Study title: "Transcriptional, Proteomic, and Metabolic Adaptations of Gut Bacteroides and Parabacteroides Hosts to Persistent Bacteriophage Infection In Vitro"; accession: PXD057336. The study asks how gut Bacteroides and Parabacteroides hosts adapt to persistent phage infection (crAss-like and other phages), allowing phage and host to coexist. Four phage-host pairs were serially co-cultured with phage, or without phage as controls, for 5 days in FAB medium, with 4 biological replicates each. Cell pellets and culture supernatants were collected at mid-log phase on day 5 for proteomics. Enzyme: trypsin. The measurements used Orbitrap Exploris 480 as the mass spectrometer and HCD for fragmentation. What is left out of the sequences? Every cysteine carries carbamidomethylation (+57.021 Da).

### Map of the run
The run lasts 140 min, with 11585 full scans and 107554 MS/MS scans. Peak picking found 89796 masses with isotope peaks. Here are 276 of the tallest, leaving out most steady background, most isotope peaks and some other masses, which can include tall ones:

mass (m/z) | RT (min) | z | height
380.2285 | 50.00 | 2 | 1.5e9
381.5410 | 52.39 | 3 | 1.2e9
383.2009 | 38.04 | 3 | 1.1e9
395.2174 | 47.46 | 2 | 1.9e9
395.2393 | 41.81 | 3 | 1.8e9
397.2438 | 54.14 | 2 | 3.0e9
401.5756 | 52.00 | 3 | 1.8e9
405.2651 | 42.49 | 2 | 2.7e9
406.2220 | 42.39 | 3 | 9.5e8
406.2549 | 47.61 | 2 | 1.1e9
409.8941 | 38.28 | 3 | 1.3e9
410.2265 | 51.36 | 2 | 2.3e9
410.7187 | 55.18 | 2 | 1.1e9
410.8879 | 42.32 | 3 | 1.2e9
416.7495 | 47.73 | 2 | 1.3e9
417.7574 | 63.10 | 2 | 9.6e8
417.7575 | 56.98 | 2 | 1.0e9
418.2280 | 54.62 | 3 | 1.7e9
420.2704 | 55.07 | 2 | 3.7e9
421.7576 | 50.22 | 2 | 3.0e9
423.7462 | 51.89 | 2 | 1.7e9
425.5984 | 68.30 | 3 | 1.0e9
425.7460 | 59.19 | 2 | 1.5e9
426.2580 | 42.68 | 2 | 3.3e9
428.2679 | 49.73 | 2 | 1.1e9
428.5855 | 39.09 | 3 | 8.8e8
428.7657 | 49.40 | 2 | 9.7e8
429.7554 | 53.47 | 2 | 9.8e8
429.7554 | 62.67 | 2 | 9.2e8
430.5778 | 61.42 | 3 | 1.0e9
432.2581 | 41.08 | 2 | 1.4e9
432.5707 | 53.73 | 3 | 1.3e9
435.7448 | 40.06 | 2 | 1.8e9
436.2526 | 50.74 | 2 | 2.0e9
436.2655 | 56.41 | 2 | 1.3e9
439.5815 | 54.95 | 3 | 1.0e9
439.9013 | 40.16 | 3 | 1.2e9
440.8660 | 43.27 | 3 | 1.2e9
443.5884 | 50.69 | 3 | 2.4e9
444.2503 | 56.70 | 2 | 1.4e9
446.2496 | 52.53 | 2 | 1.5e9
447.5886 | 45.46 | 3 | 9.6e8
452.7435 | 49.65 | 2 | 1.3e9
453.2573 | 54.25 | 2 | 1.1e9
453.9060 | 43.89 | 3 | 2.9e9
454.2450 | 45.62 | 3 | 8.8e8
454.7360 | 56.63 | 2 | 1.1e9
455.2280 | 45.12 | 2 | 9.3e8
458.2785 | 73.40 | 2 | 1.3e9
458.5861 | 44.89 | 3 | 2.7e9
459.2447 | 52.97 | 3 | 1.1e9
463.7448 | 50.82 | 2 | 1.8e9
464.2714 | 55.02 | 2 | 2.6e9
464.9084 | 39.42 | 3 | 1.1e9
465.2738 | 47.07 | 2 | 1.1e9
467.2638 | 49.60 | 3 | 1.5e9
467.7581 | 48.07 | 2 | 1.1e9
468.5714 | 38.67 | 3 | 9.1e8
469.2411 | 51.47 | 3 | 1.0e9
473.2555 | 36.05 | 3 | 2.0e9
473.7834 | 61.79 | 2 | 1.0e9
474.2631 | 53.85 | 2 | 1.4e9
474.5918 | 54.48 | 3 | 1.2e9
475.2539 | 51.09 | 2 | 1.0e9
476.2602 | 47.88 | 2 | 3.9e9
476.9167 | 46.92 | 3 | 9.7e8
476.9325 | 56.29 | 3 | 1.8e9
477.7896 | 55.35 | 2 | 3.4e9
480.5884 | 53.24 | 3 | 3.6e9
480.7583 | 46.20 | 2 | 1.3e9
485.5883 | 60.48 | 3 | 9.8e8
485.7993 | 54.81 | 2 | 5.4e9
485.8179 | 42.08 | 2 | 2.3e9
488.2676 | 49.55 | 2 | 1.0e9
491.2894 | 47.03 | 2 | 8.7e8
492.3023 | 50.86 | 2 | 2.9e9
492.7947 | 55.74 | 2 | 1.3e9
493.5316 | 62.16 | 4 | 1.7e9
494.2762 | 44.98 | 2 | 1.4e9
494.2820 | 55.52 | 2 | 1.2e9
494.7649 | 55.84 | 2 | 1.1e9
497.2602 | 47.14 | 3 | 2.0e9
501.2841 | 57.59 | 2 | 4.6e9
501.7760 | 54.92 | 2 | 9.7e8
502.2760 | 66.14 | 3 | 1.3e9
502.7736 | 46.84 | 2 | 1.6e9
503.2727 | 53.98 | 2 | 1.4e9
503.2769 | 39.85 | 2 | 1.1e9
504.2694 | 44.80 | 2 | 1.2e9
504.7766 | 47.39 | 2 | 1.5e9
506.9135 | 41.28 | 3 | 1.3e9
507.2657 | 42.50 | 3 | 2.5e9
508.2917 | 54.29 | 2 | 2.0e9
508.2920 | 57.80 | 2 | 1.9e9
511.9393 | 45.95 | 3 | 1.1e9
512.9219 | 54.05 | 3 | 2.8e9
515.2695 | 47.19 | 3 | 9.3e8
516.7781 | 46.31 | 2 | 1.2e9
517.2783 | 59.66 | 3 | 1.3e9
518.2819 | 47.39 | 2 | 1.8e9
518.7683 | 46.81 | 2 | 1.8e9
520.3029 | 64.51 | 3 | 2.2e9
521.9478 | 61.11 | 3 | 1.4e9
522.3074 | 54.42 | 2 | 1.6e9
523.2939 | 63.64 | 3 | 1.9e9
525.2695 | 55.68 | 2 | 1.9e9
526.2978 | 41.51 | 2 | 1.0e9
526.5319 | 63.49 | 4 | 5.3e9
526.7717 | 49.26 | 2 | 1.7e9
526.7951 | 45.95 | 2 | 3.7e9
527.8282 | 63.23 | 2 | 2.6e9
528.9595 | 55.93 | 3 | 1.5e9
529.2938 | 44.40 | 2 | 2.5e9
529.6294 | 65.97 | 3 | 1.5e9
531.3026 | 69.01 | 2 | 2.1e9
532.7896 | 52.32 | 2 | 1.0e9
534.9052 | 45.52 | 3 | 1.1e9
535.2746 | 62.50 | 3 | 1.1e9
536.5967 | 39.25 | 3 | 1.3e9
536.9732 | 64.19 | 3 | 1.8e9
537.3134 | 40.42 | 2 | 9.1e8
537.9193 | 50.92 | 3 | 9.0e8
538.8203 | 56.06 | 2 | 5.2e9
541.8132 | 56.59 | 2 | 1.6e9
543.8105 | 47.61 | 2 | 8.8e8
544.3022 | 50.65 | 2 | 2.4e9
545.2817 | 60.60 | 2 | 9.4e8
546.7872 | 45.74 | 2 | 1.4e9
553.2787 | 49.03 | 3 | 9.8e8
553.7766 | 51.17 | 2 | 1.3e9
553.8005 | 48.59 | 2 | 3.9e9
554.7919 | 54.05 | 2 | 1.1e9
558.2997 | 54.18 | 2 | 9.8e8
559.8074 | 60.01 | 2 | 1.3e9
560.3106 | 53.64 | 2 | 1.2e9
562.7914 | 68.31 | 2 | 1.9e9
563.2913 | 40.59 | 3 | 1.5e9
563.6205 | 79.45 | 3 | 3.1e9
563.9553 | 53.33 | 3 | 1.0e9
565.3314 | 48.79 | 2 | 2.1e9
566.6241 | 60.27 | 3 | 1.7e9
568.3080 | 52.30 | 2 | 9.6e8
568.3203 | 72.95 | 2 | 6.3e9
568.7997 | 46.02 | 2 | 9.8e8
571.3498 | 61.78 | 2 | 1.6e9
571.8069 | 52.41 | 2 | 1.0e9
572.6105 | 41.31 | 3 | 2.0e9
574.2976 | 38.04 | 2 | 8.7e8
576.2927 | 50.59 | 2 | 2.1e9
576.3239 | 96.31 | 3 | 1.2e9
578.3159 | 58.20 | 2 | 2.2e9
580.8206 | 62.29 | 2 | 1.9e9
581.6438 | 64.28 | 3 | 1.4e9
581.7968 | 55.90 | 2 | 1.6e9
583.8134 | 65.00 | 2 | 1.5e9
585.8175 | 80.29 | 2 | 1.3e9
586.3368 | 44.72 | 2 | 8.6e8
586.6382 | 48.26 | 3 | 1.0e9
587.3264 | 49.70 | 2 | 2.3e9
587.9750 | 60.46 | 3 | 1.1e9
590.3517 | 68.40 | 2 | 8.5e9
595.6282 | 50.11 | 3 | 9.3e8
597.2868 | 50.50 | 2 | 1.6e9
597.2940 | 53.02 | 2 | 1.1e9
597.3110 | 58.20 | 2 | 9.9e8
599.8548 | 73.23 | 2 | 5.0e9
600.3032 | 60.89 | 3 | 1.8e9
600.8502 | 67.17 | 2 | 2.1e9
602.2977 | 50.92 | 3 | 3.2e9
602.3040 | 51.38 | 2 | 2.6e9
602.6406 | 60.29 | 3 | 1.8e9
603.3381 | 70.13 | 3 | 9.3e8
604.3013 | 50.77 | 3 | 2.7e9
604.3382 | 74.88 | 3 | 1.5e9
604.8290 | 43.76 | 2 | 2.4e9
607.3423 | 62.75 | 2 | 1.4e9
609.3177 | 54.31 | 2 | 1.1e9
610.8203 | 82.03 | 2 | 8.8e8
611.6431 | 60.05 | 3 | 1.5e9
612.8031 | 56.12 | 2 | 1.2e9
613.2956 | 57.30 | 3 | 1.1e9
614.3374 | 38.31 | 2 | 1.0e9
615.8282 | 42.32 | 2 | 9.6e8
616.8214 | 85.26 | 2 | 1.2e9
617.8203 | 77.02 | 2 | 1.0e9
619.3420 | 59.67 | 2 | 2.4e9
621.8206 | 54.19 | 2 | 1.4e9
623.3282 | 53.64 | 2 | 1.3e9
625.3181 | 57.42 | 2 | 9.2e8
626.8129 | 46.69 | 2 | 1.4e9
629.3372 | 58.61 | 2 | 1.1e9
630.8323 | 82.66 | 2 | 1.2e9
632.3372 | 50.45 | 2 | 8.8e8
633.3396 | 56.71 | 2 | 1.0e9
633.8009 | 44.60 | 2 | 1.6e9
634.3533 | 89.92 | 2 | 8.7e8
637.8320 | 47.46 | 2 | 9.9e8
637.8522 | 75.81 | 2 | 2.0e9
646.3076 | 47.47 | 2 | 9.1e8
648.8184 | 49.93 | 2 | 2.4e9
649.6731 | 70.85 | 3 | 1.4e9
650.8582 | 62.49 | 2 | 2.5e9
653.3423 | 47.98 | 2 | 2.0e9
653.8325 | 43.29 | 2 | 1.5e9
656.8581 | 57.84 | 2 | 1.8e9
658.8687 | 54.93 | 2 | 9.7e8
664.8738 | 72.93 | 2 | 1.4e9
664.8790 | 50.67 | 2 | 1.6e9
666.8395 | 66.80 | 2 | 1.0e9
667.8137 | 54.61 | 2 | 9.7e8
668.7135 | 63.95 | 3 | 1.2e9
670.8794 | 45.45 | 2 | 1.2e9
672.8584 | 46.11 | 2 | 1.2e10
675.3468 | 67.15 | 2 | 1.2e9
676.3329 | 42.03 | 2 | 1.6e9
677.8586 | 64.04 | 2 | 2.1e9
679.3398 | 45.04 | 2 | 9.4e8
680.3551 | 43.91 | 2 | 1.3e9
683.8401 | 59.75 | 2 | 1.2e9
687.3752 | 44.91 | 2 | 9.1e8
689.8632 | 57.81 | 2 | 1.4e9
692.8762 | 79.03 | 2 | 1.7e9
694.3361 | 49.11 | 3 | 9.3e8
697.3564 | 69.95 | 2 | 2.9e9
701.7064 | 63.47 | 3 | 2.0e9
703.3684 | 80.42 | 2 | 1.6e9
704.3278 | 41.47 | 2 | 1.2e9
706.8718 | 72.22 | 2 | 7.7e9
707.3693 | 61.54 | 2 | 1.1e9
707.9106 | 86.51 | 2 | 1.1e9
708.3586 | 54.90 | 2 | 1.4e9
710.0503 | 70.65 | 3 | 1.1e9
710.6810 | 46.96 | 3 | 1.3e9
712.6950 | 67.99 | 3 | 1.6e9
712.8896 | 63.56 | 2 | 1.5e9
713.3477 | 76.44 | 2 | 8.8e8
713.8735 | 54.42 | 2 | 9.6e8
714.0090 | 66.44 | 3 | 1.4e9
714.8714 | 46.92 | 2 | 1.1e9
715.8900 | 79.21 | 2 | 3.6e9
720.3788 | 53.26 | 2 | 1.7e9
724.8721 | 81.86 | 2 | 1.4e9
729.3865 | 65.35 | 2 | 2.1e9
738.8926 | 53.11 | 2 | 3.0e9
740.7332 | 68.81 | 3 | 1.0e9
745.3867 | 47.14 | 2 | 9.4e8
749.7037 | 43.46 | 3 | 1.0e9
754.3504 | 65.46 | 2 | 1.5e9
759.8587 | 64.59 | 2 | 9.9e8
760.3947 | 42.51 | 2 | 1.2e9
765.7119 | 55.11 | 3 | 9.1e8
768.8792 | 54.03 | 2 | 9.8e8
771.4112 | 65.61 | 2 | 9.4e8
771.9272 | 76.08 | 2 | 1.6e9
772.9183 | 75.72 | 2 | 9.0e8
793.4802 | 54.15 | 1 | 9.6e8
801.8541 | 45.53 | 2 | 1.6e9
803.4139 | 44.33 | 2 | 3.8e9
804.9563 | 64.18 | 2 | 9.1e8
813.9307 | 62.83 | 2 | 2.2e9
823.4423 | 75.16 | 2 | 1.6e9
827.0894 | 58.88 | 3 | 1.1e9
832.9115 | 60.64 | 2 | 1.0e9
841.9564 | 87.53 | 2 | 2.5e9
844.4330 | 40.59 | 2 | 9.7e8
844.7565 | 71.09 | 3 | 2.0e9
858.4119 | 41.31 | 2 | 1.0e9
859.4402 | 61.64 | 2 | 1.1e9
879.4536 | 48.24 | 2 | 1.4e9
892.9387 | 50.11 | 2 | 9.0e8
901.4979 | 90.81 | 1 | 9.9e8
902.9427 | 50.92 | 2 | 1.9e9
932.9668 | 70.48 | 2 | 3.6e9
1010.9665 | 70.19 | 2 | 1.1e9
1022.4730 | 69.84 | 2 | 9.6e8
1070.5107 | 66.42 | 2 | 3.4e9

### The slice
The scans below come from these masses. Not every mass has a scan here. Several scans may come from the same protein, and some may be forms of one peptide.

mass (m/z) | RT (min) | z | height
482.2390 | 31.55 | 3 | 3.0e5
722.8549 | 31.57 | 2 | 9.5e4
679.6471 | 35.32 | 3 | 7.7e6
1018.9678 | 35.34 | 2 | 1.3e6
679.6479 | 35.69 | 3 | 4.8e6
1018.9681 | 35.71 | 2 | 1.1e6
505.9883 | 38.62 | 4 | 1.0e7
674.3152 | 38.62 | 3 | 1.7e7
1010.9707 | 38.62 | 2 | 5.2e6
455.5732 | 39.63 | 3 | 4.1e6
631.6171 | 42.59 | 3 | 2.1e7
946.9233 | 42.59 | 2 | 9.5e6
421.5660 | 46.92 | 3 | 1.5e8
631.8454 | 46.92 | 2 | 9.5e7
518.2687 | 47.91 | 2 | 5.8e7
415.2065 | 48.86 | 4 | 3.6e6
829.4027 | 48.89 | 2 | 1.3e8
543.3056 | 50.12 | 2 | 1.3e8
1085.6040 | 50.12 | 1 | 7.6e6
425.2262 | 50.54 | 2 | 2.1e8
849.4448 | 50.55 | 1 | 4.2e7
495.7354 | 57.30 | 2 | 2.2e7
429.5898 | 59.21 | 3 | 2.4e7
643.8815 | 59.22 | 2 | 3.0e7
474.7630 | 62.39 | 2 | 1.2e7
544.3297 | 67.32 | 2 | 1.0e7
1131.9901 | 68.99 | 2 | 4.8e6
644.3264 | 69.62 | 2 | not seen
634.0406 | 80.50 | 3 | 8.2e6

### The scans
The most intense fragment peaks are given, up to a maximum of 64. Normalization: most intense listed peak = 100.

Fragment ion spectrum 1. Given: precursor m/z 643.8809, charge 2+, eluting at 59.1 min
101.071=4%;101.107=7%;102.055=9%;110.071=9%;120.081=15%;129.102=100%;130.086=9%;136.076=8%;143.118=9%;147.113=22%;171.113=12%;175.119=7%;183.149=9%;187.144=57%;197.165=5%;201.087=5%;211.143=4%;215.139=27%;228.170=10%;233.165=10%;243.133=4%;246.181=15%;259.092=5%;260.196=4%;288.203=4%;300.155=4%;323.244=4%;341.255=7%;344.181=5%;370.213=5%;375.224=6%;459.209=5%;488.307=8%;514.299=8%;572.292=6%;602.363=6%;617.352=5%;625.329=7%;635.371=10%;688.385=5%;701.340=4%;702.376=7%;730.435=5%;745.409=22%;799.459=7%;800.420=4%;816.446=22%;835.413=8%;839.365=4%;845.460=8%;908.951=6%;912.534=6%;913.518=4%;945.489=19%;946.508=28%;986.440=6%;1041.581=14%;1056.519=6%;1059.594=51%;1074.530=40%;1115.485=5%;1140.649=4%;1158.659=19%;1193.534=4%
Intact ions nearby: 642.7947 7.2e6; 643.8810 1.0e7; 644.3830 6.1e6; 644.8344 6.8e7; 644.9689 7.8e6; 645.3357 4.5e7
Potential peptides:
1. KVITDELIEVK (confident, 99%)
From: DNA gyrase subunit A (gyrA, A0A3E4L0U4, Bacteroides intestinalis)
Ion assignments: a1+ = 101.107; immonium E = 102.055; y1-H2O+ = 129.102; y1-NH3+ = 130.086; y1+ = 147.113; b2-NH3+ = 211.143; b2+ = 228.170; y2+ = 246.181; b3-H2O+ = 323.244; b3+ = 341.255; y3+ = 375.224; int(ITDE) = 459.209; y4+ = 488.307; precursor-NH3++ = 635.371; y6+ = 730.435; b7+ = 799.459; y7+ = 845.460; b8+ = 912.534; y8+ = 946.508; b9+ = 1041.581; y9+ = 1059.594; b10+ = 1140.649; y10+ = 1158.659
Probable second peptide in the scan: TLEEAGAEVELK (2+, m/z 644.83): b2+ = 215.139; y2+ = 260.196; b3+ = 344.181; y5+ = 617.352; y6+ = 688.385; y7+ = 745.409; y8+ = 816.446; y9+ = 945.489; y10+ = 1074.530

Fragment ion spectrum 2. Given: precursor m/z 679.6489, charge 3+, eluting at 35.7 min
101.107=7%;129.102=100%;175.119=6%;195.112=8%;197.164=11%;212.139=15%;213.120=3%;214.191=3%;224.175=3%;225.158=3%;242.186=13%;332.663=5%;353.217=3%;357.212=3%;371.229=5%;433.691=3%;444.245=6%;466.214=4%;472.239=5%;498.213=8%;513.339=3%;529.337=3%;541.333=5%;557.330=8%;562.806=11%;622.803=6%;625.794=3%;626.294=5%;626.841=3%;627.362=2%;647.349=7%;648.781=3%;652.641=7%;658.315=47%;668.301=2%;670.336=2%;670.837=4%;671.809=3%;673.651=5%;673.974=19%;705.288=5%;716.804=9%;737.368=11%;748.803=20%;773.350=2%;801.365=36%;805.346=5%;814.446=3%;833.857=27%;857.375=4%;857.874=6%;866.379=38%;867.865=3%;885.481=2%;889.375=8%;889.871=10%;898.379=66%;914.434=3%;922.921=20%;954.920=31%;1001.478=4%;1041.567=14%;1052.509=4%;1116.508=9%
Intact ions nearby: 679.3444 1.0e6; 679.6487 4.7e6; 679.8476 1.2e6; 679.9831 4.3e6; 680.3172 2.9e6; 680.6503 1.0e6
Potential peptides:
1. KIEGISNANDESDREGM[+15.9949]R (confident, 99%)
From: DNA gyrase subunit A (gyrA, A0A3E4L0U4, Bacteroides intestinalis)
Ion assignments: a1+ = 101.107; y1+ = 175.119; a2+ = 214.191; b2-H2O+ = 224.175; b2-NH3+ = 225.158; b2+ = 242.186; y5++ = 332.663; b3-H2O+ = 353.217; b3+ = 371.229; y7++ = 433.691; y8-CH4SO++ = 466.214; y8++ = 498.213; a5+ = 513.339; b5+ = 541.333; precursor-CH4SO+++ = 658.315; precursor-NH3+++ = 673.974; y12++ = 705.288; y13-CH4SO++ = 716.804; y13++ = 748.803; y14-CH4SO++ = 773.350; y14++ = 805.346; y15++ = 833.857; y7+ = 866.379; y16-H2O++ = 889.375; y16-NH3++ = 889.871; y16++ = 898.379; y17-CH4SO++ = 922.921; y17++ = 954.920
Probable second peptide in the scan: IKDSLPTGSM[+15.9949]HR (2+, m/z 679.35): b3+ = 357.212; b4+ = 444.245; b5+ = 557.330; y7+ = 801.365; y9+ = 1001.478; y10+ = 1116.508

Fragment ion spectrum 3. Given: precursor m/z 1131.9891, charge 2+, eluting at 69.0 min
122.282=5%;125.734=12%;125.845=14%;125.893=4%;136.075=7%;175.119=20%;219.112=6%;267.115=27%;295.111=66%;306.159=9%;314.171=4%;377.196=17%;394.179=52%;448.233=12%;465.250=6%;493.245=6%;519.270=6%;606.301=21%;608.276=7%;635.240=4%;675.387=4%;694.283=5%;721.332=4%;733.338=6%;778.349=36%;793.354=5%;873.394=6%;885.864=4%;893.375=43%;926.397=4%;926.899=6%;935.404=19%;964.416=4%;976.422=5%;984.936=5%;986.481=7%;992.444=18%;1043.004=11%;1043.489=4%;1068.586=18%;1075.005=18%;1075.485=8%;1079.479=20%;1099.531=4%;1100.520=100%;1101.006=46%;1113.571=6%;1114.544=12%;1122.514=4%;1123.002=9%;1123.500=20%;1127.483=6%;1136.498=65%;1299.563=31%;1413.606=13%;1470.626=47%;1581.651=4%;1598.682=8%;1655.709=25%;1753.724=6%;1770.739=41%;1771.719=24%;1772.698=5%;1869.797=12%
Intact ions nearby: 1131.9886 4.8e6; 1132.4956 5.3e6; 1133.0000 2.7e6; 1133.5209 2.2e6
Potential peptides:
1. YMVVDGQGNYGSVDGDSAAAMR (confident, 99%)
From: DNA gyrase subunit A (gyrA, A0A3E4L0U4, Bacteroides intestinalis)
Ion assignments: immonium Y = 136.075; y1+ = 175.119; a2+ = 267.115; b2+ = 295.111; y2+ = 306.159; int(VVD) = 314.171; y3+ = 377.196; b3+ = 394.179; y4+ = 448.233; a4+ = 465.250; b4+ = 493.245; y5+ = 519.270; y6+ = 606.301; b5+ = 608.276; y7+ = 721.332; y8+ = 778.349; b7+ = 793.354; y18++ = 885.864; y9+ = 893.375; y19-H2O++ = 926.397; y19-NH3++ = 926.899; y19++ = 935.404; b9+ = 964.416; y20-NH3++ = 976.422; y20++ = 984.936; y10+ = 992.444; y11+ = 1079.479; b10+ = 1127.483; y12+ = 1136.498; y13+ = 1299.563; y14+ = 1413.606; y15+ = 1470.626; y16-NH3+ = 1581.651; y16+ = 1598.682; y17+ = 1655.709; y18+ = 1770.739; y19+ = 1869.797

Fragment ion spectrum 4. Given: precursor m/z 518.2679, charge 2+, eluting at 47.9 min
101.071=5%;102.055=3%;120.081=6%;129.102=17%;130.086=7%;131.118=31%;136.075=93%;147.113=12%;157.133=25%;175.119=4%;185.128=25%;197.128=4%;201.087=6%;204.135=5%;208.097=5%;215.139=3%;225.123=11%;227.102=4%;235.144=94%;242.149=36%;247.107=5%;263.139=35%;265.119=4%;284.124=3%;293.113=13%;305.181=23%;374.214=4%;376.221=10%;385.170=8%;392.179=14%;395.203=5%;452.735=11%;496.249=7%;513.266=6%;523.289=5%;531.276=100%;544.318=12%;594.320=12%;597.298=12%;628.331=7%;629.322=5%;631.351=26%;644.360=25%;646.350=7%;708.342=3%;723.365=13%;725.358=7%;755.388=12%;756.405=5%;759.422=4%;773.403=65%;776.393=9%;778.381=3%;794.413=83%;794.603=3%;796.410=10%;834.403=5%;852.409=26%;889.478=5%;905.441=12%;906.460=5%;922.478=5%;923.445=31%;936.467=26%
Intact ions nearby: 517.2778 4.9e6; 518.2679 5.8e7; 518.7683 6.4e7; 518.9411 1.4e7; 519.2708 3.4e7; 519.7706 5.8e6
Potential peptides:
1. VYEIPEGTK (fairly confident, 90%)
From: DNA gyrase subunit A (gyrA, A0A3E4L0U4, Bacteroides intestinalis)
Ion assignments: immonium E = 102.055; y1-H2O+ = 129.102; y1-NH3+ = 130.086; immonium Y = 136.075; y1+ = 147.113; int(PE) = 227.102; a2+ = 235.144; b2+ = 263.139; int(YE-CO) = 265.119; int(PEG) = 284.124; int(YE) = 293.113; y3+ = 305.181; int(PEGT) = 385.170; b3+ = 392.179; y5-H2O+ = 513.266; y5+ = 531.276; y6+ = 644.360; y7-H2O+ = 755.388; y7+ = 773.403; y8+ = 936.467
Probable second peptide in the scan: LQYSGLQAR (2+, m/z 518.28): y1+ = 175.119; b2+ = 242.149; y3+ = 374.214; y5+ = 544.318; y6+ = 631.351; y7+ = 794.413; y8+ = 922.478

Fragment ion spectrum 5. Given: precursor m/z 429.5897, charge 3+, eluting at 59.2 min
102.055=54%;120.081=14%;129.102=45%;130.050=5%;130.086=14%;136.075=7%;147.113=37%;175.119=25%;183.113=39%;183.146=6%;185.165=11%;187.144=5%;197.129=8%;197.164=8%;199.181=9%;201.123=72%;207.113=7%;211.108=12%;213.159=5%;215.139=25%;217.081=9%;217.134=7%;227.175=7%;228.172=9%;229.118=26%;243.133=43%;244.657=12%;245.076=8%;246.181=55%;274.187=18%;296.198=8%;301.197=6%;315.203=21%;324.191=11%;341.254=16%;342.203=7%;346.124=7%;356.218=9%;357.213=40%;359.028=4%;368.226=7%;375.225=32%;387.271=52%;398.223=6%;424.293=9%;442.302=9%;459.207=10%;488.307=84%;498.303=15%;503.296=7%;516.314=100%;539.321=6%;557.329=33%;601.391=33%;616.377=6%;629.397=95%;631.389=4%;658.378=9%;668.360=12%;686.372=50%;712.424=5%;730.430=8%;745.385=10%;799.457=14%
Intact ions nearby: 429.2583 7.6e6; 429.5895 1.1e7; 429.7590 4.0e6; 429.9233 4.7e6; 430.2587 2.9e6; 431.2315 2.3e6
The same neutral mass as scan 1, at another charge and at about the same time. The peaks in common include that scan's b2+, b3+, b7+, y1+, y2+, y3+, y4+ and y6+.
Potential peptides:
1. KVITDELIEVK (confident, 99%)
From: DNA gyrase subunit A (gyrA, A0A3E4L0U4, Bacteroides intestinalis)
Ion assignments: immonium E = 102.055; y1-H2O+ = 129.102; y1-NH3+ = 130.086; y1+ = 147.113; b2+ = 228.172; y4++ = 244.657; y2+ = 246.181; y5++ = 301.197; int(IEV-H2O) = 324.191; b3+ = 341.254; int(IEV) = 342.203; int(TDE) = 346.124; int(ELI) = 356.218; y3-H2O+ = 357.213; y3+ = 375.225; b4-H2O+ = 424.293; b4+ = 442.302; int(ITDE) = 459.207; y4+ = 488.307; b5-H2O+ = 539.321; b5+ = 557.329; y5+ = 601.391; a6+ = 658.378; b6-H2O+ = 668.360; b6+ = 686.372; y6-H2O+ = 712.424; y6+ = 730.430; b7+ = 799.457

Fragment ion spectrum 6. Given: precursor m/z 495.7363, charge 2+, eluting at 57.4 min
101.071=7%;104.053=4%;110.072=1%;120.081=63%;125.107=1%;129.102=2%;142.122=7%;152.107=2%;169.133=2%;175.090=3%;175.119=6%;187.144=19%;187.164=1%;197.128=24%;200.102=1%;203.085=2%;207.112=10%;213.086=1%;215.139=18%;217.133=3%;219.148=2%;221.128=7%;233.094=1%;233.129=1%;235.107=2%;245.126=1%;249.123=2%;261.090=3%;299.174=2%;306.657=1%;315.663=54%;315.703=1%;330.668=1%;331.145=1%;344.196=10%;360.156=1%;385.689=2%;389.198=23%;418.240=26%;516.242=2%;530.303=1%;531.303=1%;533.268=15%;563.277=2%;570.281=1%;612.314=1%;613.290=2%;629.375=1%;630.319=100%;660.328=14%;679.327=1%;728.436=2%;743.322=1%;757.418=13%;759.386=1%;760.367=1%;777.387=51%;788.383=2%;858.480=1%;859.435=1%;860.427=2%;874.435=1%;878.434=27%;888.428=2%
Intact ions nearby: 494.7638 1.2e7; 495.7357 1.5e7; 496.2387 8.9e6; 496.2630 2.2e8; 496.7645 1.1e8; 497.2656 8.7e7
Potential peptides:
1. MAQPWAMR (fairly confident, 90%)
From: DNA gyrase subunit A (gyrA, A0A3E4L0U4, Bacteroides intestinalis)
Ion assignments: immonium Q = 101.071; immonium M = 104.053; a2+ = 175.090; y1+ = 175.119; b2+ = 203.085; y5++ = 330.668; b3+ = 331.145; y4+ = 563.277; y5+ = 660.328; y6+ = 788.383

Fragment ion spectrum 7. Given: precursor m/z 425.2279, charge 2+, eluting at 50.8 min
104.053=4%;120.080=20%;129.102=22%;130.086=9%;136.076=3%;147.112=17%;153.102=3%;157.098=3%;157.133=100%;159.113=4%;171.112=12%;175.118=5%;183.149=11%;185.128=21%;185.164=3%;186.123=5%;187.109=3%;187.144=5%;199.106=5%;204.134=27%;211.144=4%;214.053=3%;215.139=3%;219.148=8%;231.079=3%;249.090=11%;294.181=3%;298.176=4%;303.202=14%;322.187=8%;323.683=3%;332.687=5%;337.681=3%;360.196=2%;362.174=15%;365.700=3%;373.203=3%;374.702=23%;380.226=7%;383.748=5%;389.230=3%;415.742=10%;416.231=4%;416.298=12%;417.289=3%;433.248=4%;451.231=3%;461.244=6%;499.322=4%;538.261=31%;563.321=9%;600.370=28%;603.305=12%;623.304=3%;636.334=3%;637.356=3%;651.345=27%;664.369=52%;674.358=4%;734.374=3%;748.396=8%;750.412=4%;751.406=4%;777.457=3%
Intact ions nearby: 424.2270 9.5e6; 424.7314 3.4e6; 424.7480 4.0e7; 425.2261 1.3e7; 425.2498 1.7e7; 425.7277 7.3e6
Potential peptides:
1. TPLSEFR (confident, 99%)
From: DNA gyrase subunit A (gyrA, A0A3E4L0U4, Bacteroides intestinalis)
Ion assignments: immonium F = 120.080; a2+ = 171.112; y1+ = 175.118; b2+ = 199.106; b3-H2O+ = 294.181; int(PLS) = 298.176; y2+ = 322.187; y6-H2O++ = 365.700; y6++ = 374.702; y3+ = 451.231; y4+ = 538.261; y5+ = 651.345; y6+ = 748.396
Probable second peptide in the scan: ALTM[+15.9949]LVGK (2+, m/z 424.75): y1+ = 147.112; b2+ = 185.128; y2+ = 204.134; y3+ = 303.202; y5+ = 563.321; y6+ = 664.369; y7+ = 777.457

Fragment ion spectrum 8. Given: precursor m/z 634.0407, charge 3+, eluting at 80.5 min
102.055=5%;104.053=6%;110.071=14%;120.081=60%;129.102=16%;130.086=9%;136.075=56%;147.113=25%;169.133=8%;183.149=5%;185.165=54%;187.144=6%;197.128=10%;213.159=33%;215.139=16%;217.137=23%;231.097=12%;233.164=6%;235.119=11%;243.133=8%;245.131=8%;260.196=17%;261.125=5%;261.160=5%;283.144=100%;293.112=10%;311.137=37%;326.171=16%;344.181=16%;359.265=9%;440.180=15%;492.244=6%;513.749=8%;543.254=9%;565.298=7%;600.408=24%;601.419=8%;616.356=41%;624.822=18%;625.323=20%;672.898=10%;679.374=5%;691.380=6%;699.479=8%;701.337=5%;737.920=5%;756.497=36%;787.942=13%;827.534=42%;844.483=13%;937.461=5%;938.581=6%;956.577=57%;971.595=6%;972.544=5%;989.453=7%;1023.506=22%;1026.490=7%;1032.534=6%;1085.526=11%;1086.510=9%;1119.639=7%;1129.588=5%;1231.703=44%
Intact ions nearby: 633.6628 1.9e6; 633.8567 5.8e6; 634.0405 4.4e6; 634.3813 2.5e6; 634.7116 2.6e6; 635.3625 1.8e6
Potential peptides:
1. IVITEIPYGVNKAELIK (confident, 99%)
From: DNA gyrase subunit A (gyrA, A0A3E4L0U4, Bacteroides intestinalis)
Ion assignments: immonium E = 102.055; y1-H2O+ = 129.102; y1-NH3+ = 130.086; immonium Y = 136.075; y1+ = 147.113; a2+ = 185.165; y3++ = 187.144; b2+ = 213.159; y2+ = 260.196; int(ITE-H2O) = 326.171; int(ITE) = 344.181; y11++ = 616.356; y12++ = 672.898; y14++ = 787.942; y15++ = 844.483; y9+ = 971.595; y11+ = 1231.703
Probable second peptide in the scan: FYEAGVGAIVLK (2+, m/z 633.86): b2+ = 311.137; y3+ = 359.265; b3+ = 440.180; y6+ = 600.408; y7+ = 699.479; y8+ = 756.497; y9+ = 827.534; y10+ = 956.577; y11+ = 1119.639

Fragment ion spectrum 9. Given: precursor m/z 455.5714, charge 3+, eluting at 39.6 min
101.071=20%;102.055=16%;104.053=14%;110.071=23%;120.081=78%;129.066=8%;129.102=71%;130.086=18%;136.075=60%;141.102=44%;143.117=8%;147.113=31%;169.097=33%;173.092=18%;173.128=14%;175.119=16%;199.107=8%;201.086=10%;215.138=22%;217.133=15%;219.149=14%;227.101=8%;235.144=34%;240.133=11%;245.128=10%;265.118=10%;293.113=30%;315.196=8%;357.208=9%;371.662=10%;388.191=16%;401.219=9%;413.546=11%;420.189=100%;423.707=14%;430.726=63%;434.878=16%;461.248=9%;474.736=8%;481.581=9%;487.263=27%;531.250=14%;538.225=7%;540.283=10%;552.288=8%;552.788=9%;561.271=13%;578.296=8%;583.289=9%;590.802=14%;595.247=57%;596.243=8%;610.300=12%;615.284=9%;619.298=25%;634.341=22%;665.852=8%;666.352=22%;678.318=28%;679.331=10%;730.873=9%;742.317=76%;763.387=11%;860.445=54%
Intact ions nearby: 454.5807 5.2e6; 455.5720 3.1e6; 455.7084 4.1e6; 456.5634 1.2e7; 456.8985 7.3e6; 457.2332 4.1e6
Against scan 4, the neutral mass is about 329.17 Da heavier. The peaks in common include that scan's y1+. Shifted by that mass: scan 4's y3+ to 634.341 (y6+ here), y5+ to 860.445 (y8+ here).
Potential peptides:
1. VYEIPEGTKNSK (fairly confident, 90%)
From: DNA gyrase subunit A (gyrA, A0A3E4L0U4, Bacteroides intestinalis)
Ion assignments: immonium E = 102.055; y1-H2O+ = 129.102; y1-NH3+ = 130.086; immonium Y = 136.075; y1+ = 147.113; a2+ = 235.144; b2-H2O+ = 245.128; y8++ = 430.726; y9++ = 487.263; y6+ = 634.341; y7+ = 763.387; y8+ = 860.445

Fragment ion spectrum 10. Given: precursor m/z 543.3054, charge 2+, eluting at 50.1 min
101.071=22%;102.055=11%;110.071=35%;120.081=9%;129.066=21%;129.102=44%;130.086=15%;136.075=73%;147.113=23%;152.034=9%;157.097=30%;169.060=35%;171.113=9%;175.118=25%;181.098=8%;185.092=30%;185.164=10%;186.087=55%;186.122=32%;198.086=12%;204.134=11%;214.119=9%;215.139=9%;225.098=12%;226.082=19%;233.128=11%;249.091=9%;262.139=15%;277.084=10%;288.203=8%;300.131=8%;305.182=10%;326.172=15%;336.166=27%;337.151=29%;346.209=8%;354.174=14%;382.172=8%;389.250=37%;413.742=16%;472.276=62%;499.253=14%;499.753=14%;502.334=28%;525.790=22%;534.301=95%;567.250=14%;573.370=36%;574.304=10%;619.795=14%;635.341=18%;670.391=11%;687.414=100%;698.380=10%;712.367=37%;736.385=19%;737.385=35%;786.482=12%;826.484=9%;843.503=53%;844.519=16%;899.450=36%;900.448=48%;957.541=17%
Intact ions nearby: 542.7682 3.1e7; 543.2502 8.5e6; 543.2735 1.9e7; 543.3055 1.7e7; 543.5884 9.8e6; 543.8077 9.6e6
Potential peptides:
1. QNGVNAITIR (fairly confident, 95%)
From: DNA gyrase subunit A (gyrA, A0A3E4L0U4, Bacteroides intestinalis)
Ion assignments: a1+ = 101.071; y1+ = 175.118; b2-H2O+ = 225.098; b2-NH3+ = 226.082; y2+ = 288.203; b3+ = 300.131; b4-NH3+ = 382.172; y3+ = 389.250; y8-NH3++ = 413.742; y4+ = 502.334; precursor-H2O++ = 534.301; b6-NH3+ = 567.250; y5+ = 573.370; y6-NH3+ = 670.391; y6+ = 687.414; y7+ = 786.482; y8-NH3+ = 826.484; y8+ = 843.503; y9+ = 957.541

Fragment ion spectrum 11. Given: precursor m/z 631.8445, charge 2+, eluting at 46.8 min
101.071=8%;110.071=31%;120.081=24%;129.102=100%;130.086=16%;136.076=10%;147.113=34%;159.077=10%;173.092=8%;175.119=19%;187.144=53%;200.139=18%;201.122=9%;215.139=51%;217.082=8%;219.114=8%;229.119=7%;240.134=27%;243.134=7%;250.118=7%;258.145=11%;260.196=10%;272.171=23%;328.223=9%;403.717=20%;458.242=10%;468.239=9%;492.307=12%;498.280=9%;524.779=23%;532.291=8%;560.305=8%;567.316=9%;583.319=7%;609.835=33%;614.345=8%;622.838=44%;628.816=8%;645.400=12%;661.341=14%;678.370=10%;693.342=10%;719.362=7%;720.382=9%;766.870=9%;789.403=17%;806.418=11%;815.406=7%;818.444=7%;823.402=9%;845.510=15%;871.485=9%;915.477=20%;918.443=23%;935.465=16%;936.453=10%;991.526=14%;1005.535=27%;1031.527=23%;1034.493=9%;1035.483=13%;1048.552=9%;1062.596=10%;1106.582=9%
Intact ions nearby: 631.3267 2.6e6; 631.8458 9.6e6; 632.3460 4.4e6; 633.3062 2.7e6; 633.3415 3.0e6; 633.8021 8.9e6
Potential peptides:
1. TLLEQYSRPR (confident, 99%)
From: DNA gyrase subunit A (gyrA, A0A3E4L0U4, Bacteroides intestinalis)
Ion assignments: immonium Q = 101.071; immonium Y = 136.076; y1+ = 175.119; a2+ = 187.144; b2+ = 215.139; y2+ = 272.171; b3+ = 328.223; y6++ = 403.717; y7++ = 468.239; y4-NH3+ = 498.280; y8++ = 524.779; b5-H2O+ = 567.316; precursor-H2O++ = 622.838; y5-NH3+ = 661.341; y5+ = 678.370; y6-NH3+ = 789.403; y7-NH3+ = 918.443; y7+ = 935.465; b8+ = 991.526; y8-NH3+ = 1031.527; y8+ = 1048.552

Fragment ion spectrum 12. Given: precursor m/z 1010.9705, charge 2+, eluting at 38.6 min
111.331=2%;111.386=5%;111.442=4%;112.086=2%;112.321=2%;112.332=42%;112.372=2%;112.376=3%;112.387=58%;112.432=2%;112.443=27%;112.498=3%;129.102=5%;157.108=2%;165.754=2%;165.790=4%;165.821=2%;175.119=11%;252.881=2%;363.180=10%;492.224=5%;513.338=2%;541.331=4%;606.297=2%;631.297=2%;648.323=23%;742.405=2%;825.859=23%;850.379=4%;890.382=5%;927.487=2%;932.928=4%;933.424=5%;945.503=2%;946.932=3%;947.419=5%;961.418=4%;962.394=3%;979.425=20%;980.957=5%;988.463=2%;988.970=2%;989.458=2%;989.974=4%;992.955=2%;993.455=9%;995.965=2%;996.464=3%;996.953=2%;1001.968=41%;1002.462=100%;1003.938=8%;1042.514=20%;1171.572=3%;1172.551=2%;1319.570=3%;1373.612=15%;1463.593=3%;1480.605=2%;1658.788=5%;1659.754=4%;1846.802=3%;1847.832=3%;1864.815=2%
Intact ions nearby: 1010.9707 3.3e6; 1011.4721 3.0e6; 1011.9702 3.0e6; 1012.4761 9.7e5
Relative to scan 2, the neutral mass is about 16.00 Da lighter. Shared peaks include that scan's b5+ and y1+. Moved by the same mass, divided by the ion's charge: that scan's y7+ to 850.379, y15++ to 825.859, y16++ to 890.382, y17++ to 946.932.
Potential peptides:
1. KIEGISNANDESDREGMR (confident, 99%)
From: DNA gyrase subunit A (gyrA, A0A3E4L0U4, Bacteroides intestinalis)
Ion assignments: immonium R-NH3 = 112.086; y1-H2O+ = 157.108; y1+ = 175.119; y3+ = 363.180; y4+ = 492.224; a5+ = 513.338; b5+ = 541.331; y5-NH3+ = 631.297; y5+ = 648.323; b7+ = 742.405; y15++ = 825.859; y7+ = 850.379; y16++ = 890.382; b9+ = 927.487; y17++ = 946.932; y8-H2O+ = 961.418; y8-NH3+ = 962.394; y8+ = 979.425; precursor-H2O++ = 1001.968; precursor-NH3++ = 1002.462; b10+ = 1042.514; b11+ = 1171.572; b13+ = 1373.612; y13-NH3+ = 1463.593; y13+ = 1480.605; b17+ = 1846.802

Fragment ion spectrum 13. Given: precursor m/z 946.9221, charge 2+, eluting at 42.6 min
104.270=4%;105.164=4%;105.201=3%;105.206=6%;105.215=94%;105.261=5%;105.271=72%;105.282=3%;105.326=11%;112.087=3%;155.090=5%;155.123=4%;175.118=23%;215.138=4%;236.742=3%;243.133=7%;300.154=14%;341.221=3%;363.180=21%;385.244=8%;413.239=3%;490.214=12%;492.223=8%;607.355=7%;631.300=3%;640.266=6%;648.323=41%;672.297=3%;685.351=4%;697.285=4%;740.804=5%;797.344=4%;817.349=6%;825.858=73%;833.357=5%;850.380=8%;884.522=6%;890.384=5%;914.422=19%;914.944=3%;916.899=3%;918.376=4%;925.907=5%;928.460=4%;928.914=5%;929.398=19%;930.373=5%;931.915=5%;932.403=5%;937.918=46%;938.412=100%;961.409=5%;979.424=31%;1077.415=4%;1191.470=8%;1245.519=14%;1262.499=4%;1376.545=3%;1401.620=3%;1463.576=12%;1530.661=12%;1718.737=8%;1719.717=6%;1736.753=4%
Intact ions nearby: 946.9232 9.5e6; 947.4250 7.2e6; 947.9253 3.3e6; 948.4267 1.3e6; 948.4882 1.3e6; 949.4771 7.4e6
Compared with scan 12, this peptide measures about 128.10 Da lighter. Shared peaks include scan 12's y1+, y3+, y4+, y5+, y7+, y8+, y15++ and y16++. Moved by the same mass: scan 12's b5+ to 413.239 (b4+ here), b10+ to 914.422 (b9+ here), b13+ to 1245.519 (b12+ here), b17+ to 1718.737 (b16+ here).
Potential peptides:
1. IEGISNANDESDREGMR (confident, 99%)
From: DNA gyrase subunit A (gyrA, A0A3E4L0U4, Bacteroides intestinalis)
Ion assignments: immonium R-NH3 = 112.087; y1+ = 175.118; a2+ = 215.138; b2+ = 243.133; b3+ = 300.154; y3+ = 363.180; a4+ = 385.244; b4+ = 413.239; y8++ = 490.214; y4+ = 492.223; y5-NH3+ = 631.300; y11++ = 640.266; y5+ = 648.323; b7+ = 685.351; y12++ = 697.285; y13++ = 740.804; y14++ = 797.344; y15-NH3++ = 817.349; y15++ = 825.858; y7-NH3+ = 833.357; y7+ = 850.380; y16++ = 890.384; b9+ = 914.422; precursor-H2O++ = 937.918; precursor-NH3++ = 938.412; y8-H2O+ = 961.409; y8+ = 979.424; y9-NH3+ = 1077.415; y10-NH3+ = 1191.470; b12+ = 1245.519; y11-NH3+ = 1262.499; y12-NH3+ = 1376.545; b13+ = 1401.620; y13-NH3+ = 1463.576; b14+ = 1530.661; b16+ = 1718.737

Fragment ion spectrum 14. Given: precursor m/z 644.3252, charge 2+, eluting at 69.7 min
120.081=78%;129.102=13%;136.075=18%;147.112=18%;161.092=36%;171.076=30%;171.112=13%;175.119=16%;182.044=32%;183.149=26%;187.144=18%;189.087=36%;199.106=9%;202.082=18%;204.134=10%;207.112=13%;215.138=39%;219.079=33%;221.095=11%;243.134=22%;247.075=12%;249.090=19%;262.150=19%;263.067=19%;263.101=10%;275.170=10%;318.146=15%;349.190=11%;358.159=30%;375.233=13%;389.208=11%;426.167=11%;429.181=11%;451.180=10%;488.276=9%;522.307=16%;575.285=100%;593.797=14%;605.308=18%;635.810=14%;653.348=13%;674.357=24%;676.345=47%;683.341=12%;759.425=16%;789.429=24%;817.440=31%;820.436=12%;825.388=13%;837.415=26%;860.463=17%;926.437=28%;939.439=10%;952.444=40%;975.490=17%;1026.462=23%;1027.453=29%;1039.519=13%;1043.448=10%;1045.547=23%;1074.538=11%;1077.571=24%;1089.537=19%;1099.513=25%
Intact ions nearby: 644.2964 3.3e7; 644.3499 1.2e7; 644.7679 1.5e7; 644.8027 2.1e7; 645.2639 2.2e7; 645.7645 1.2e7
Potential peptides:
1. TPNDAIAGLMER (fairly confident, 90%)
From: DNA gyrase subunit A (gyrA, A0A3E4L0U4, Bacteroides intestinalis)
Ion assignments: a2+ = 171.112; y1+ = 175.119; b2+ = 199.106; y11++ = 593.797; y5+ = 605.308; precursor-NH3++ = 635.810; y6+ = 676.345; b7+ = 683.341; y7+ = 789.429; y8+ = 860.463; y9+ = 975.490; y10+ = 1089.537
Probable second peptide in the scan: TSFDYVPEMAK (2+, m/z 644.30): y1+ = 147.112; b2+ = 189.087; y3+ = 349.190; b4+ = 451.180; y5+ = 575.285; y6+ = 674.357; y7+ = 837.415; y8+ = 952.444; y9+ = 1099.513

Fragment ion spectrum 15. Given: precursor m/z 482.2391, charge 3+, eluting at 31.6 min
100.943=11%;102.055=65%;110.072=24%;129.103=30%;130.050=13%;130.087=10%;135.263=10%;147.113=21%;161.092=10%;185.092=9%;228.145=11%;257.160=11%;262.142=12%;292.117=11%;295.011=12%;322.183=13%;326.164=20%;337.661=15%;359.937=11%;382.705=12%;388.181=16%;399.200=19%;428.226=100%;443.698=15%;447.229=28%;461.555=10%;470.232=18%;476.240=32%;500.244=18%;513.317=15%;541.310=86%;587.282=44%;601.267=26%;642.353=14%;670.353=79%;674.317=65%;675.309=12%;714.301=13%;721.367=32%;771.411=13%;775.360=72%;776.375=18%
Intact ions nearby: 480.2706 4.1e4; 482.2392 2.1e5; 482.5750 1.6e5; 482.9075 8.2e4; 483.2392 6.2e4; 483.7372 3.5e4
Potential peptides:
1. ARAEIETSSTHDK (confident, 99%)
From: DNA gyrase subunit A (gyrA, A0A3E4L0U4, Bacteroides intestinalis)
Ion assignments: immonium E = 102.055; immonium H = 110.072; y1-H2O+ = 129.103; y1-NH3+ = 130.087; y1+ = 147.113; b2+ = 228.145; y2+ = 262.142; y6++ = 337.661; y7++ = 388.181; y3+ = 399.200; b4+ = 428.226; y8-H2O++ = 443.698; precursor-H2O+++ = 476.240; y4+ = 500.244; a5+ = 513.317; b5+ = 541.310; y5+ = 587.282; b6+ = 670.353; y6+ = 674.317; b7+ = 771.411; y7+ = 775.360

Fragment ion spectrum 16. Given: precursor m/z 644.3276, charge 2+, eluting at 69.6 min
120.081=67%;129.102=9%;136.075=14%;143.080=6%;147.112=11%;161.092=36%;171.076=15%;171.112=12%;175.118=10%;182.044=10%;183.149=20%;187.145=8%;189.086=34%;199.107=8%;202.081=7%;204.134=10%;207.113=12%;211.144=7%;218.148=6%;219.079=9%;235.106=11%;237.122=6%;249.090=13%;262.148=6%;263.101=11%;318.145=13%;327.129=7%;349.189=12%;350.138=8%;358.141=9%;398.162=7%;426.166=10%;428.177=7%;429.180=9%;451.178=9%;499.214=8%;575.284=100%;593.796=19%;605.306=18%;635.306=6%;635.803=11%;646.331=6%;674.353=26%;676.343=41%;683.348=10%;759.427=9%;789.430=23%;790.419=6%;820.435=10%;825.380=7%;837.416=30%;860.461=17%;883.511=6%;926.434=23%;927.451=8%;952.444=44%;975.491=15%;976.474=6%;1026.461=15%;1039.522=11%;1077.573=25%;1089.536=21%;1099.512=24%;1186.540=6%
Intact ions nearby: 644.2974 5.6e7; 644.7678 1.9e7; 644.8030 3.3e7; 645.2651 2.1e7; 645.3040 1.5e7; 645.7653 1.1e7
Same precursor as scan 14 and at about the same time. Shared peaks include that scan's y1+, y5+, y6+, y7+, y8+, y9+, y10+ and y11++.
Potential peptides:
1. TPNDAIAGLMER (fairly confident, 90%)
From: DNA gyrase subunit A (gyrA, A0A3E4L0U4, Bacteroides intestinalis)
Ion assignments: a2+ = 171.112; y1+ = 175.118; b2+ = 199.107; int(PND) = 327.129; b4+ = 428.177; b5+ = 499.214; y11++ = 593.796; y5+ = 605.306; precursor-NH3++ = 635.803; y6+ = 676.343; y7+ = 789.430; y8+ = 860.461; y9+ = 975.491; y10+ = 1089.536
Probable second peptide in the scan: TSFDYVPEMAK (2+, m/z 644.30): y1+ = 147.112; b2+ = 189.086; y2+ = 218.148; y3+ = 349.189; b4+ = 451.178; y5+ = 575.284; y6+ = 674.353; y7+ = 837.416; y8+ = 952.444; y9+ = 1099.512; y10+ = 1186.540

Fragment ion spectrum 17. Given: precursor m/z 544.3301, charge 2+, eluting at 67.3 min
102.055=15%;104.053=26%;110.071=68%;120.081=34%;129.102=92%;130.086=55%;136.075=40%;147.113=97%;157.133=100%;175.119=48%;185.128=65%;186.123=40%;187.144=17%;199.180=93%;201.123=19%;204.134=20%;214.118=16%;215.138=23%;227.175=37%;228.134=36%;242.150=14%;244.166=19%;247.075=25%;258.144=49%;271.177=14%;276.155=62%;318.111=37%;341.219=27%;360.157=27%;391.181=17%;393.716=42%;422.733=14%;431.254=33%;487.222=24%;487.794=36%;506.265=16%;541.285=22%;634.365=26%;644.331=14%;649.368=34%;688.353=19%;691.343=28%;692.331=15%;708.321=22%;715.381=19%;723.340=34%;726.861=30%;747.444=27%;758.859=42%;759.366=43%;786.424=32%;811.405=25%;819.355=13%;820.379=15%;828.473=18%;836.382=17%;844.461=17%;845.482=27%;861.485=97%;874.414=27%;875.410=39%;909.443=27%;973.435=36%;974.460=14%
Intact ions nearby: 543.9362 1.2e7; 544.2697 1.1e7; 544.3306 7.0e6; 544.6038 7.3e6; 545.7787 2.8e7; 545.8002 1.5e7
Potential peptides:
1. LLNLKDMIK (confident, 99%)
From: DNA gyrase subunit A (gyrA, A0A3E4L0U4, Bacteroides intestinalis)
Ion assignments: immonium M = 104.053; y1-H2O+ = 129.102; y1-NH3+ = 130.086; y1+ = 147.113; a2+ = 199.180; b2+ = 227.175; b3+ = 341.219; int(DMI) = 360.157; y7-NH3++ = 422.733; y7++ = 431.254; y8++ = 487.794; y4+ = 506.265; y5+ = 634.365; y6+ = 747.444; b7+ = 828.473; y7-NH3+ = 844.461; y7+ = 861.485

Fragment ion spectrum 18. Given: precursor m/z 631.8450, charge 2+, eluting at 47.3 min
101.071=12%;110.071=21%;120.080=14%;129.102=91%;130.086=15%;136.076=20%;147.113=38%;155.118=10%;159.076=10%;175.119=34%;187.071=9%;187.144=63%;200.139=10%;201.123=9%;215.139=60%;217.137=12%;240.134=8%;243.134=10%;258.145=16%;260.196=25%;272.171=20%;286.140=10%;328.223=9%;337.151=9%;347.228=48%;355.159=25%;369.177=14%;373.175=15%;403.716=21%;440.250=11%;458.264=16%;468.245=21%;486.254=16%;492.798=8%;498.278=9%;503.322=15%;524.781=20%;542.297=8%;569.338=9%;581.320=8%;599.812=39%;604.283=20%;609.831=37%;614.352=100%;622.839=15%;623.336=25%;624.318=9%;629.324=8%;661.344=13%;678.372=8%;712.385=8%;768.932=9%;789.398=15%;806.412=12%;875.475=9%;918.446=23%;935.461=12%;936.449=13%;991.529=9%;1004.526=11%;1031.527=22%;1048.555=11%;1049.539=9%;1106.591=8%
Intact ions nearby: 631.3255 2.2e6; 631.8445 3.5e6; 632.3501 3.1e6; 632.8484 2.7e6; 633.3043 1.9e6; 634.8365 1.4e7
Same precursor as scan 11 and at about the same time. Recurring here: scan 11's y1+, y2+, y5+, y6++, y7+, y7++, y8+ and y8++.
Potential peptides:
1. TLLEQYSRPR (confident, 99%)
From: DNA gyrase subunit A (gyrA, A0A3E4L0U4, Bacteroides intestinalis)
Ion assignments: immonium Q = 101.071; immonium Y = 136.076; y1+ = 175.119; a2+ = 187.144; b2+ = 215.139; y2+ = 272.171; b3+ = 328.223; y6++ = 403.716; y7++ = 468.245; y4-NH3+ = 498.278; y8++ = 524.781; y9++ = 581.320; precursor-H2O++ = 622.839; precursor-NH3++ = 623.336; y5-NH3+ = 661.344; y5+ = 678.372; y6-NH3+ = 789.398; y6+ = 806.412; y7-NH3+ = 918.446; y7+ = 935.461; b8+ = 991.529; y8-NH3+ = 1031.527; y8+ = 1048.555

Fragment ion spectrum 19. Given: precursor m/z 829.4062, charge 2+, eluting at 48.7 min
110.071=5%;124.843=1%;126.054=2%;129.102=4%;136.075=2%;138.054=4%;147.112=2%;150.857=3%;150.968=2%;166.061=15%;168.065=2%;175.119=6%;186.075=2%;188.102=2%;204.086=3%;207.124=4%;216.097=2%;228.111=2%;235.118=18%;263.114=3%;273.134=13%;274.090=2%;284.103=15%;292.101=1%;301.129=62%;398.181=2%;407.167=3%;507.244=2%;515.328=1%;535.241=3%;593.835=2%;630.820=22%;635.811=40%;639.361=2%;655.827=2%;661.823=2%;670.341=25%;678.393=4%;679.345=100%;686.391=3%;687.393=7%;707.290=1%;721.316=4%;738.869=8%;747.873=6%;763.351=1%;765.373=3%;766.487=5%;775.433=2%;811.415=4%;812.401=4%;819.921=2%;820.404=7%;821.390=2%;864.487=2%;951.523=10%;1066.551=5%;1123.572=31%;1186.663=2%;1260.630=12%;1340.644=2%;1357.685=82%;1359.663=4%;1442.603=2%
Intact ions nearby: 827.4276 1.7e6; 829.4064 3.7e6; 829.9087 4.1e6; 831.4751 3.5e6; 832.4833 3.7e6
Potential peptides:
1. YHPHGDSSVYGALVR (confident, 99%)
From: DNA gyrase subunit A (gyrA, A0A3E4L0U4, Bacteroides intestinalis)
Ion assignments: immonium H = 110.071; immonium Y = 136.075; y1+ = 175.119; int(HP-CO) = 207.124; int(HP) = 235.118; a2+ = 273.134; b2+ = 301.129; b3+ = 398.181; int(PHGD) = 407.167; a4+ = 507.244; y5+ = 515.328; b4+ = 535.241; y12++ = 630.820; y13-H2O++ = 670.341; y6+ = 678.393; y13++ = 679.345; b6+ = 707.290; y14-H2O++ = 738.869; y14++ = 747.873; precursor-H2O++ = 820.404; y8+ = 864.487; y9+ = 951.523; y10+ = 1066.551; y11+ = 1123.572; y12+ = 1260.630; y13+ = 1357.685

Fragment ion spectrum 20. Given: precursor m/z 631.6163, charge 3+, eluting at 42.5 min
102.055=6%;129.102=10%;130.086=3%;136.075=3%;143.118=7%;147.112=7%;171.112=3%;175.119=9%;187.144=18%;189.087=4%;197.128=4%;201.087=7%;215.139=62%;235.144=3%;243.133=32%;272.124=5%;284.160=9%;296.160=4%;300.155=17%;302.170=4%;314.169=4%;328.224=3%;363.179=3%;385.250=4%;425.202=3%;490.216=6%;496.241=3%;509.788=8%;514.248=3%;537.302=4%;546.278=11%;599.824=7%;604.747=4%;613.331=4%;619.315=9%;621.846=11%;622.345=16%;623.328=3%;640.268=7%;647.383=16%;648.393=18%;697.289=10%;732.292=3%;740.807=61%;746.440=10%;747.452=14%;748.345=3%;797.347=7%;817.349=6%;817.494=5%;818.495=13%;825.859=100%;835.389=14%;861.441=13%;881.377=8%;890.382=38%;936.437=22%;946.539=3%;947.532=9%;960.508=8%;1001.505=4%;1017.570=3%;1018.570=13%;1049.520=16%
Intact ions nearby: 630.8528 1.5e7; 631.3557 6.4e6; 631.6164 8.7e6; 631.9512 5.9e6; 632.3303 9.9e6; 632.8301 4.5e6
Same neutral mass as scan 13, in a different charge state and at about the same time. Recurring here: that scan's y3+, y8++, y11++, y12++, y13++, y14++, y15++ and y16++.
Potential peptides:
1. IEGISNANDESDREGMR (confident, 99%)
From: DNA gyrase subunit A (gyrA, A0A3E4L0U4, Bacteroides intestinalis)
Ion assignments: immonium E = 102.055; int(GI-CO) = 143.118; int(GI) = 171.112; y1+ = 175.119; a2+ = 215.139; b2+ = 243.133; b3+ = 300.155; y3+ = 363.179; y8++ = 490.216; y10++ = 604.747; y11++ = 640.268; y12++ = 697.289; y13-NH3++ = 732.292; y13++ = 740.807; y14++ = 797.347; y15-NH3++ = 817.349; y15++ = 825.859; y16-H2O++ = 881.377; y16++ = 890.382
Probable second peptide in the scan: ELAEAVGSTVKR (2+, m/z 630.35): b3+ = 314.169; b5+ = 514.248; y6+ = 647.383; y10+ = 1017.570

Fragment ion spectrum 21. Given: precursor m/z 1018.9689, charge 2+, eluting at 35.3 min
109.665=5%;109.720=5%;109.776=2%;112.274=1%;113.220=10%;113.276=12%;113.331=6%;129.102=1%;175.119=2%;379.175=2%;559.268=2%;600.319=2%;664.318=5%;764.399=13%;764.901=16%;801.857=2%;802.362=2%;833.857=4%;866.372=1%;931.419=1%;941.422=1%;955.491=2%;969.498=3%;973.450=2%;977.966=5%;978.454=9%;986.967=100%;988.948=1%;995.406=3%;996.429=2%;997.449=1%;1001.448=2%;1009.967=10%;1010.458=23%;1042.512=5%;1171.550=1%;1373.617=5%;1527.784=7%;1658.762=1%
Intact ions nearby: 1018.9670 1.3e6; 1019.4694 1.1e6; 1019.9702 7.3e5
Same neutral mass as scan 2, in a different charge state and at about the same time. Shared peaks include scan 2's y1+, y7+ and y15++.
Potential peptides:
1. KIEGISNANDESDREGM[+15.9949]R (fairly confident, 90%)
From: DNA gyrase subunit A (gyrA, A0A3E4L0U4, Bacteroides intestinalis)
Ion assignments: y1+ = 175.119; y3+ = 379.175; y5-CH4SO+ = 600.319; y5+ = 664.318; y15-CH4SO++ = 801.857; y15-CH4SO++ M+1 = 802.362; y15++ = 833.857; y7+ = 866.372; y8-CH4SO+ = 931.419; precursor-CH4SO++ = 986.967; y8+ = 995.406; precursor-H2O++ = 1009.967; precursor-NH3++ = 1010.458; b10+ = 1042.512; b11+ = 1171.550; b13+ = 1373.617; b15+ = 1658.762

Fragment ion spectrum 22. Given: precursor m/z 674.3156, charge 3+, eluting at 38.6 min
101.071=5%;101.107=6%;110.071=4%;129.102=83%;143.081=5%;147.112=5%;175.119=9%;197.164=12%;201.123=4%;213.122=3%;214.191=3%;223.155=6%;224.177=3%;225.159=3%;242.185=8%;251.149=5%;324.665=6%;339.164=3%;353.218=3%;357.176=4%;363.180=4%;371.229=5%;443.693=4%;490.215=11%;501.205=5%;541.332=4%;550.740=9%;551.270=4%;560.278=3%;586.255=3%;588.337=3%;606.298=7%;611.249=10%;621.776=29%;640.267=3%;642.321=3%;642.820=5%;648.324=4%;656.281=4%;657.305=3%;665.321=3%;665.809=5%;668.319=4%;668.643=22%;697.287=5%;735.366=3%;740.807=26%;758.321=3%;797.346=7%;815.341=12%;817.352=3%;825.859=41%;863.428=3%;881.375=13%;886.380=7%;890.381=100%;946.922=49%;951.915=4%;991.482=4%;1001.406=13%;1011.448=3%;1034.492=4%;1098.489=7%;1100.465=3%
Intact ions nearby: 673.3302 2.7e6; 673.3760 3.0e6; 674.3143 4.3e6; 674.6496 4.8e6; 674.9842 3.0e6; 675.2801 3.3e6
The same neutral mass as scan 12, at another charge and at about the same time. Shared peaks include that scan's b5+, y1+, y3+, y5+, y15++, y16++ and y17++.
Potential peptides:
1. KIEGISNANDESDREGMR (confident, 99%)
From: DNA gyrase subunit A (gyrA, A0A3E4L0U4, Bacteroides intestinalis)
Ion assignments: a1+ = 101.107; y1+ = 175.119; int(IS) = 201.123; a2+ = 214.191; b2-H2O+ = 224.177; b2-NH3+ = 225.159; b2+ = 242.185; y5++ = 324.665; b3-H2O+ = 353.218; y3+ = 363.180; b3+ = 371.229; y8++ = 490.215; b5+ = 541.332; y11++ = 640.267; y5+ = 648.324; precursor-NH3+++ = 668.643; y12++ = 697.287; y13++ = 740.807; y14++ = 797.346; y15-NH3++ = 817.352; y15++ = 825.859; y16-H2O++ = 881.375; y16++ = 890.381; y17++ = 946.922
Probable second peptide in the scan: EVQQQM[+15.9949]AEQLK (2+, m/z 674.33): y1+ = 147.112; b3+ = 357.176; y5+ = 588.337; y6+ = 735.366; y7+ = 863.428; y8+ = 991.482

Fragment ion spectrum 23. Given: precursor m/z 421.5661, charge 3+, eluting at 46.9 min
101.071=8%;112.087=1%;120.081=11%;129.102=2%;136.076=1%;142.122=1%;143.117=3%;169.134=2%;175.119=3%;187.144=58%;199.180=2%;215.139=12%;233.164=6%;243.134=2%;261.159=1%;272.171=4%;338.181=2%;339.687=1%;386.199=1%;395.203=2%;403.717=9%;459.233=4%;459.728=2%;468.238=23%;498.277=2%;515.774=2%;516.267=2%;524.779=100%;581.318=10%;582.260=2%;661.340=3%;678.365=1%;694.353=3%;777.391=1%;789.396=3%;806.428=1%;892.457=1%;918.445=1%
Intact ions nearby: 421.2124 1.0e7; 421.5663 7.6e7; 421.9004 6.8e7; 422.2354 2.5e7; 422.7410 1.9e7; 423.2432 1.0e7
Same neutral mass as scan 18, at another charge and at about the same time. The peaks in common include that scan's y1+, y2+, y5+, y6+, y6++, y7++, y8++ and y9++.
Potential peptides:
1. TLLEQYSRPR (confident, 99%)
From: DNA gyrase subunit A (gyrA, A0A3E4L0U4, Bacteroides intestinalis)
Ion assignments: immonium Q = 101.071; immonium R-NH3 = 112.087; immonium Y = 136.076; y1+ = 175.119; a2+ = 187.144; b2+ = 215.139; int(LE) = 243.134; y2+ = 272.171; y5++ = 339.687; y6-NH3++ = 395.203; y6++ = 403.717; y7-H2O++ = 459.233; y7-NH3++ = 459.728; y7++ = 468.238; y4-NH3+ = 498.277; y8-H2O++ = 515.774; y8-NH3++ = 516.267; y8++ = 524.779; y9++ = 581.318; y5-NH3+ = 661.340; y5+ = 678.365; y6-NH3+ = 789.396; y6+ = 806.428; y7-NH3+ = 918.445

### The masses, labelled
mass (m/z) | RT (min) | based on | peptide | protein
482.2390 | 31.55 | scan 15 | ARAEIETSSTHDK | gyrA
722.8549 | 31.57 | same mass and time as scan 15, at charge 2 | ARAEIETSSTHDK | gyrA
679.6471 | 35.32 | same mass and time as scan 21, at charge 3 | KIEGISNANDESDREGM[+15.9949]R | gyrA
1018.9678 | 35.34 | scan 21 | KIEGISNANDESDREGM[+15.9949]R | gyrA
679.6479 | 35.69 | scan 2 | KIEGISNANDESDREGM[+15.9949]R | gyrA
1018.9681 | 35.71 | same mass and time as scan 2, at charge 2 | KIEGISNANDESDREGM[+15.9949]R | gyrA
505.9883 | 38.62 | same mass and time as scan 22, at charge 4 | KIEGISNANDESDREGMR | gyrA
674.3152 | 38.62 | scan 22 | KIEGISNANDESDREGMR | gyrA
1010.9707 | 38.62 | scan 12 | KIEGISNANDESDREGMR | gyrA
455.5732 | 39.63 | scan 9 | VYEIPEGTKNSK | gyrA
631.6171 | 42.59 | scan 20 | IEGISNANDESDREGMR | gyrA
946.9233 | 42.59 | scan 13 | IEGISNANDESDREGMR | gyrA
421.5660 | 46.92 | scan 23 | TLLEQYSRPR | gyrA
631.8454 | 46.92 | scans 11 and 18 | TLLEQYSRPR | gyrA
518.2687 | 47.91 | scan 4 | VYEIPEGTK | gyrA
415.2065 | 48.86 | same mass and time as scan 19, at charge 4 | YHPHGDSSVYGALVR | gyrA
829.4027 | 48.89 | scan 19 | YHPHGDSSVYGALVR | gyrA
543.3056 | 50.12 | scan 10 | QNGVNAITIR | gyrA
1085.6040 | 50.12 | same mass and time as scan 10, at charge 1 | QNGVNAITIR | gyrA
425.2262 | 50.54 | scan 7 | TPLSEFR | gyrA
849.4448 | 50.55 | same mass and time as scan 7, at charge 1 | TPLSEFR | gyrA
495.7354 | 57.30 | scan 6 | MAQPWAMR | gyrA
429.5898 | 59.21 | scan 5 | KVITDELIEVK | gyrA
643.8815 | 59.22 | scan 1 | KVITDELIEVK | gyrA
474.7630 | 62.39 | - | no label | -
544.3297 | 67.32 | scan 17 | LLNLKDMIK | gyrA
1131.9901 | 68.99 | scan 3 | YMVVDGQGNYGSVDGDSAAAMR | gyrA
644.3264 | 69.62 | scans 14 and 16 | TPNDAIAGLMER | gyrA
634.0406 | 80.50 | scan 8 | IVITEIPYGVNKAELIK | gyrA

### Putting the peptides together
- Scans 1, 2, 3, 4, 5, 6, 7, 8, 9, 10, 11, 12, 13, 14, 15, 16, 17, 18, 19, 20, 21, 22 and 23: 15 peptides of DNA gyrase subunit A (gyrA, A0A3E4L0U4, Bacteroides intestinalis). These scans cover residues 76-120, 243-272, 282-299, 341-349, 399-410, 463-473, 515-521, 567-578 and 626-645 of its 856 residues.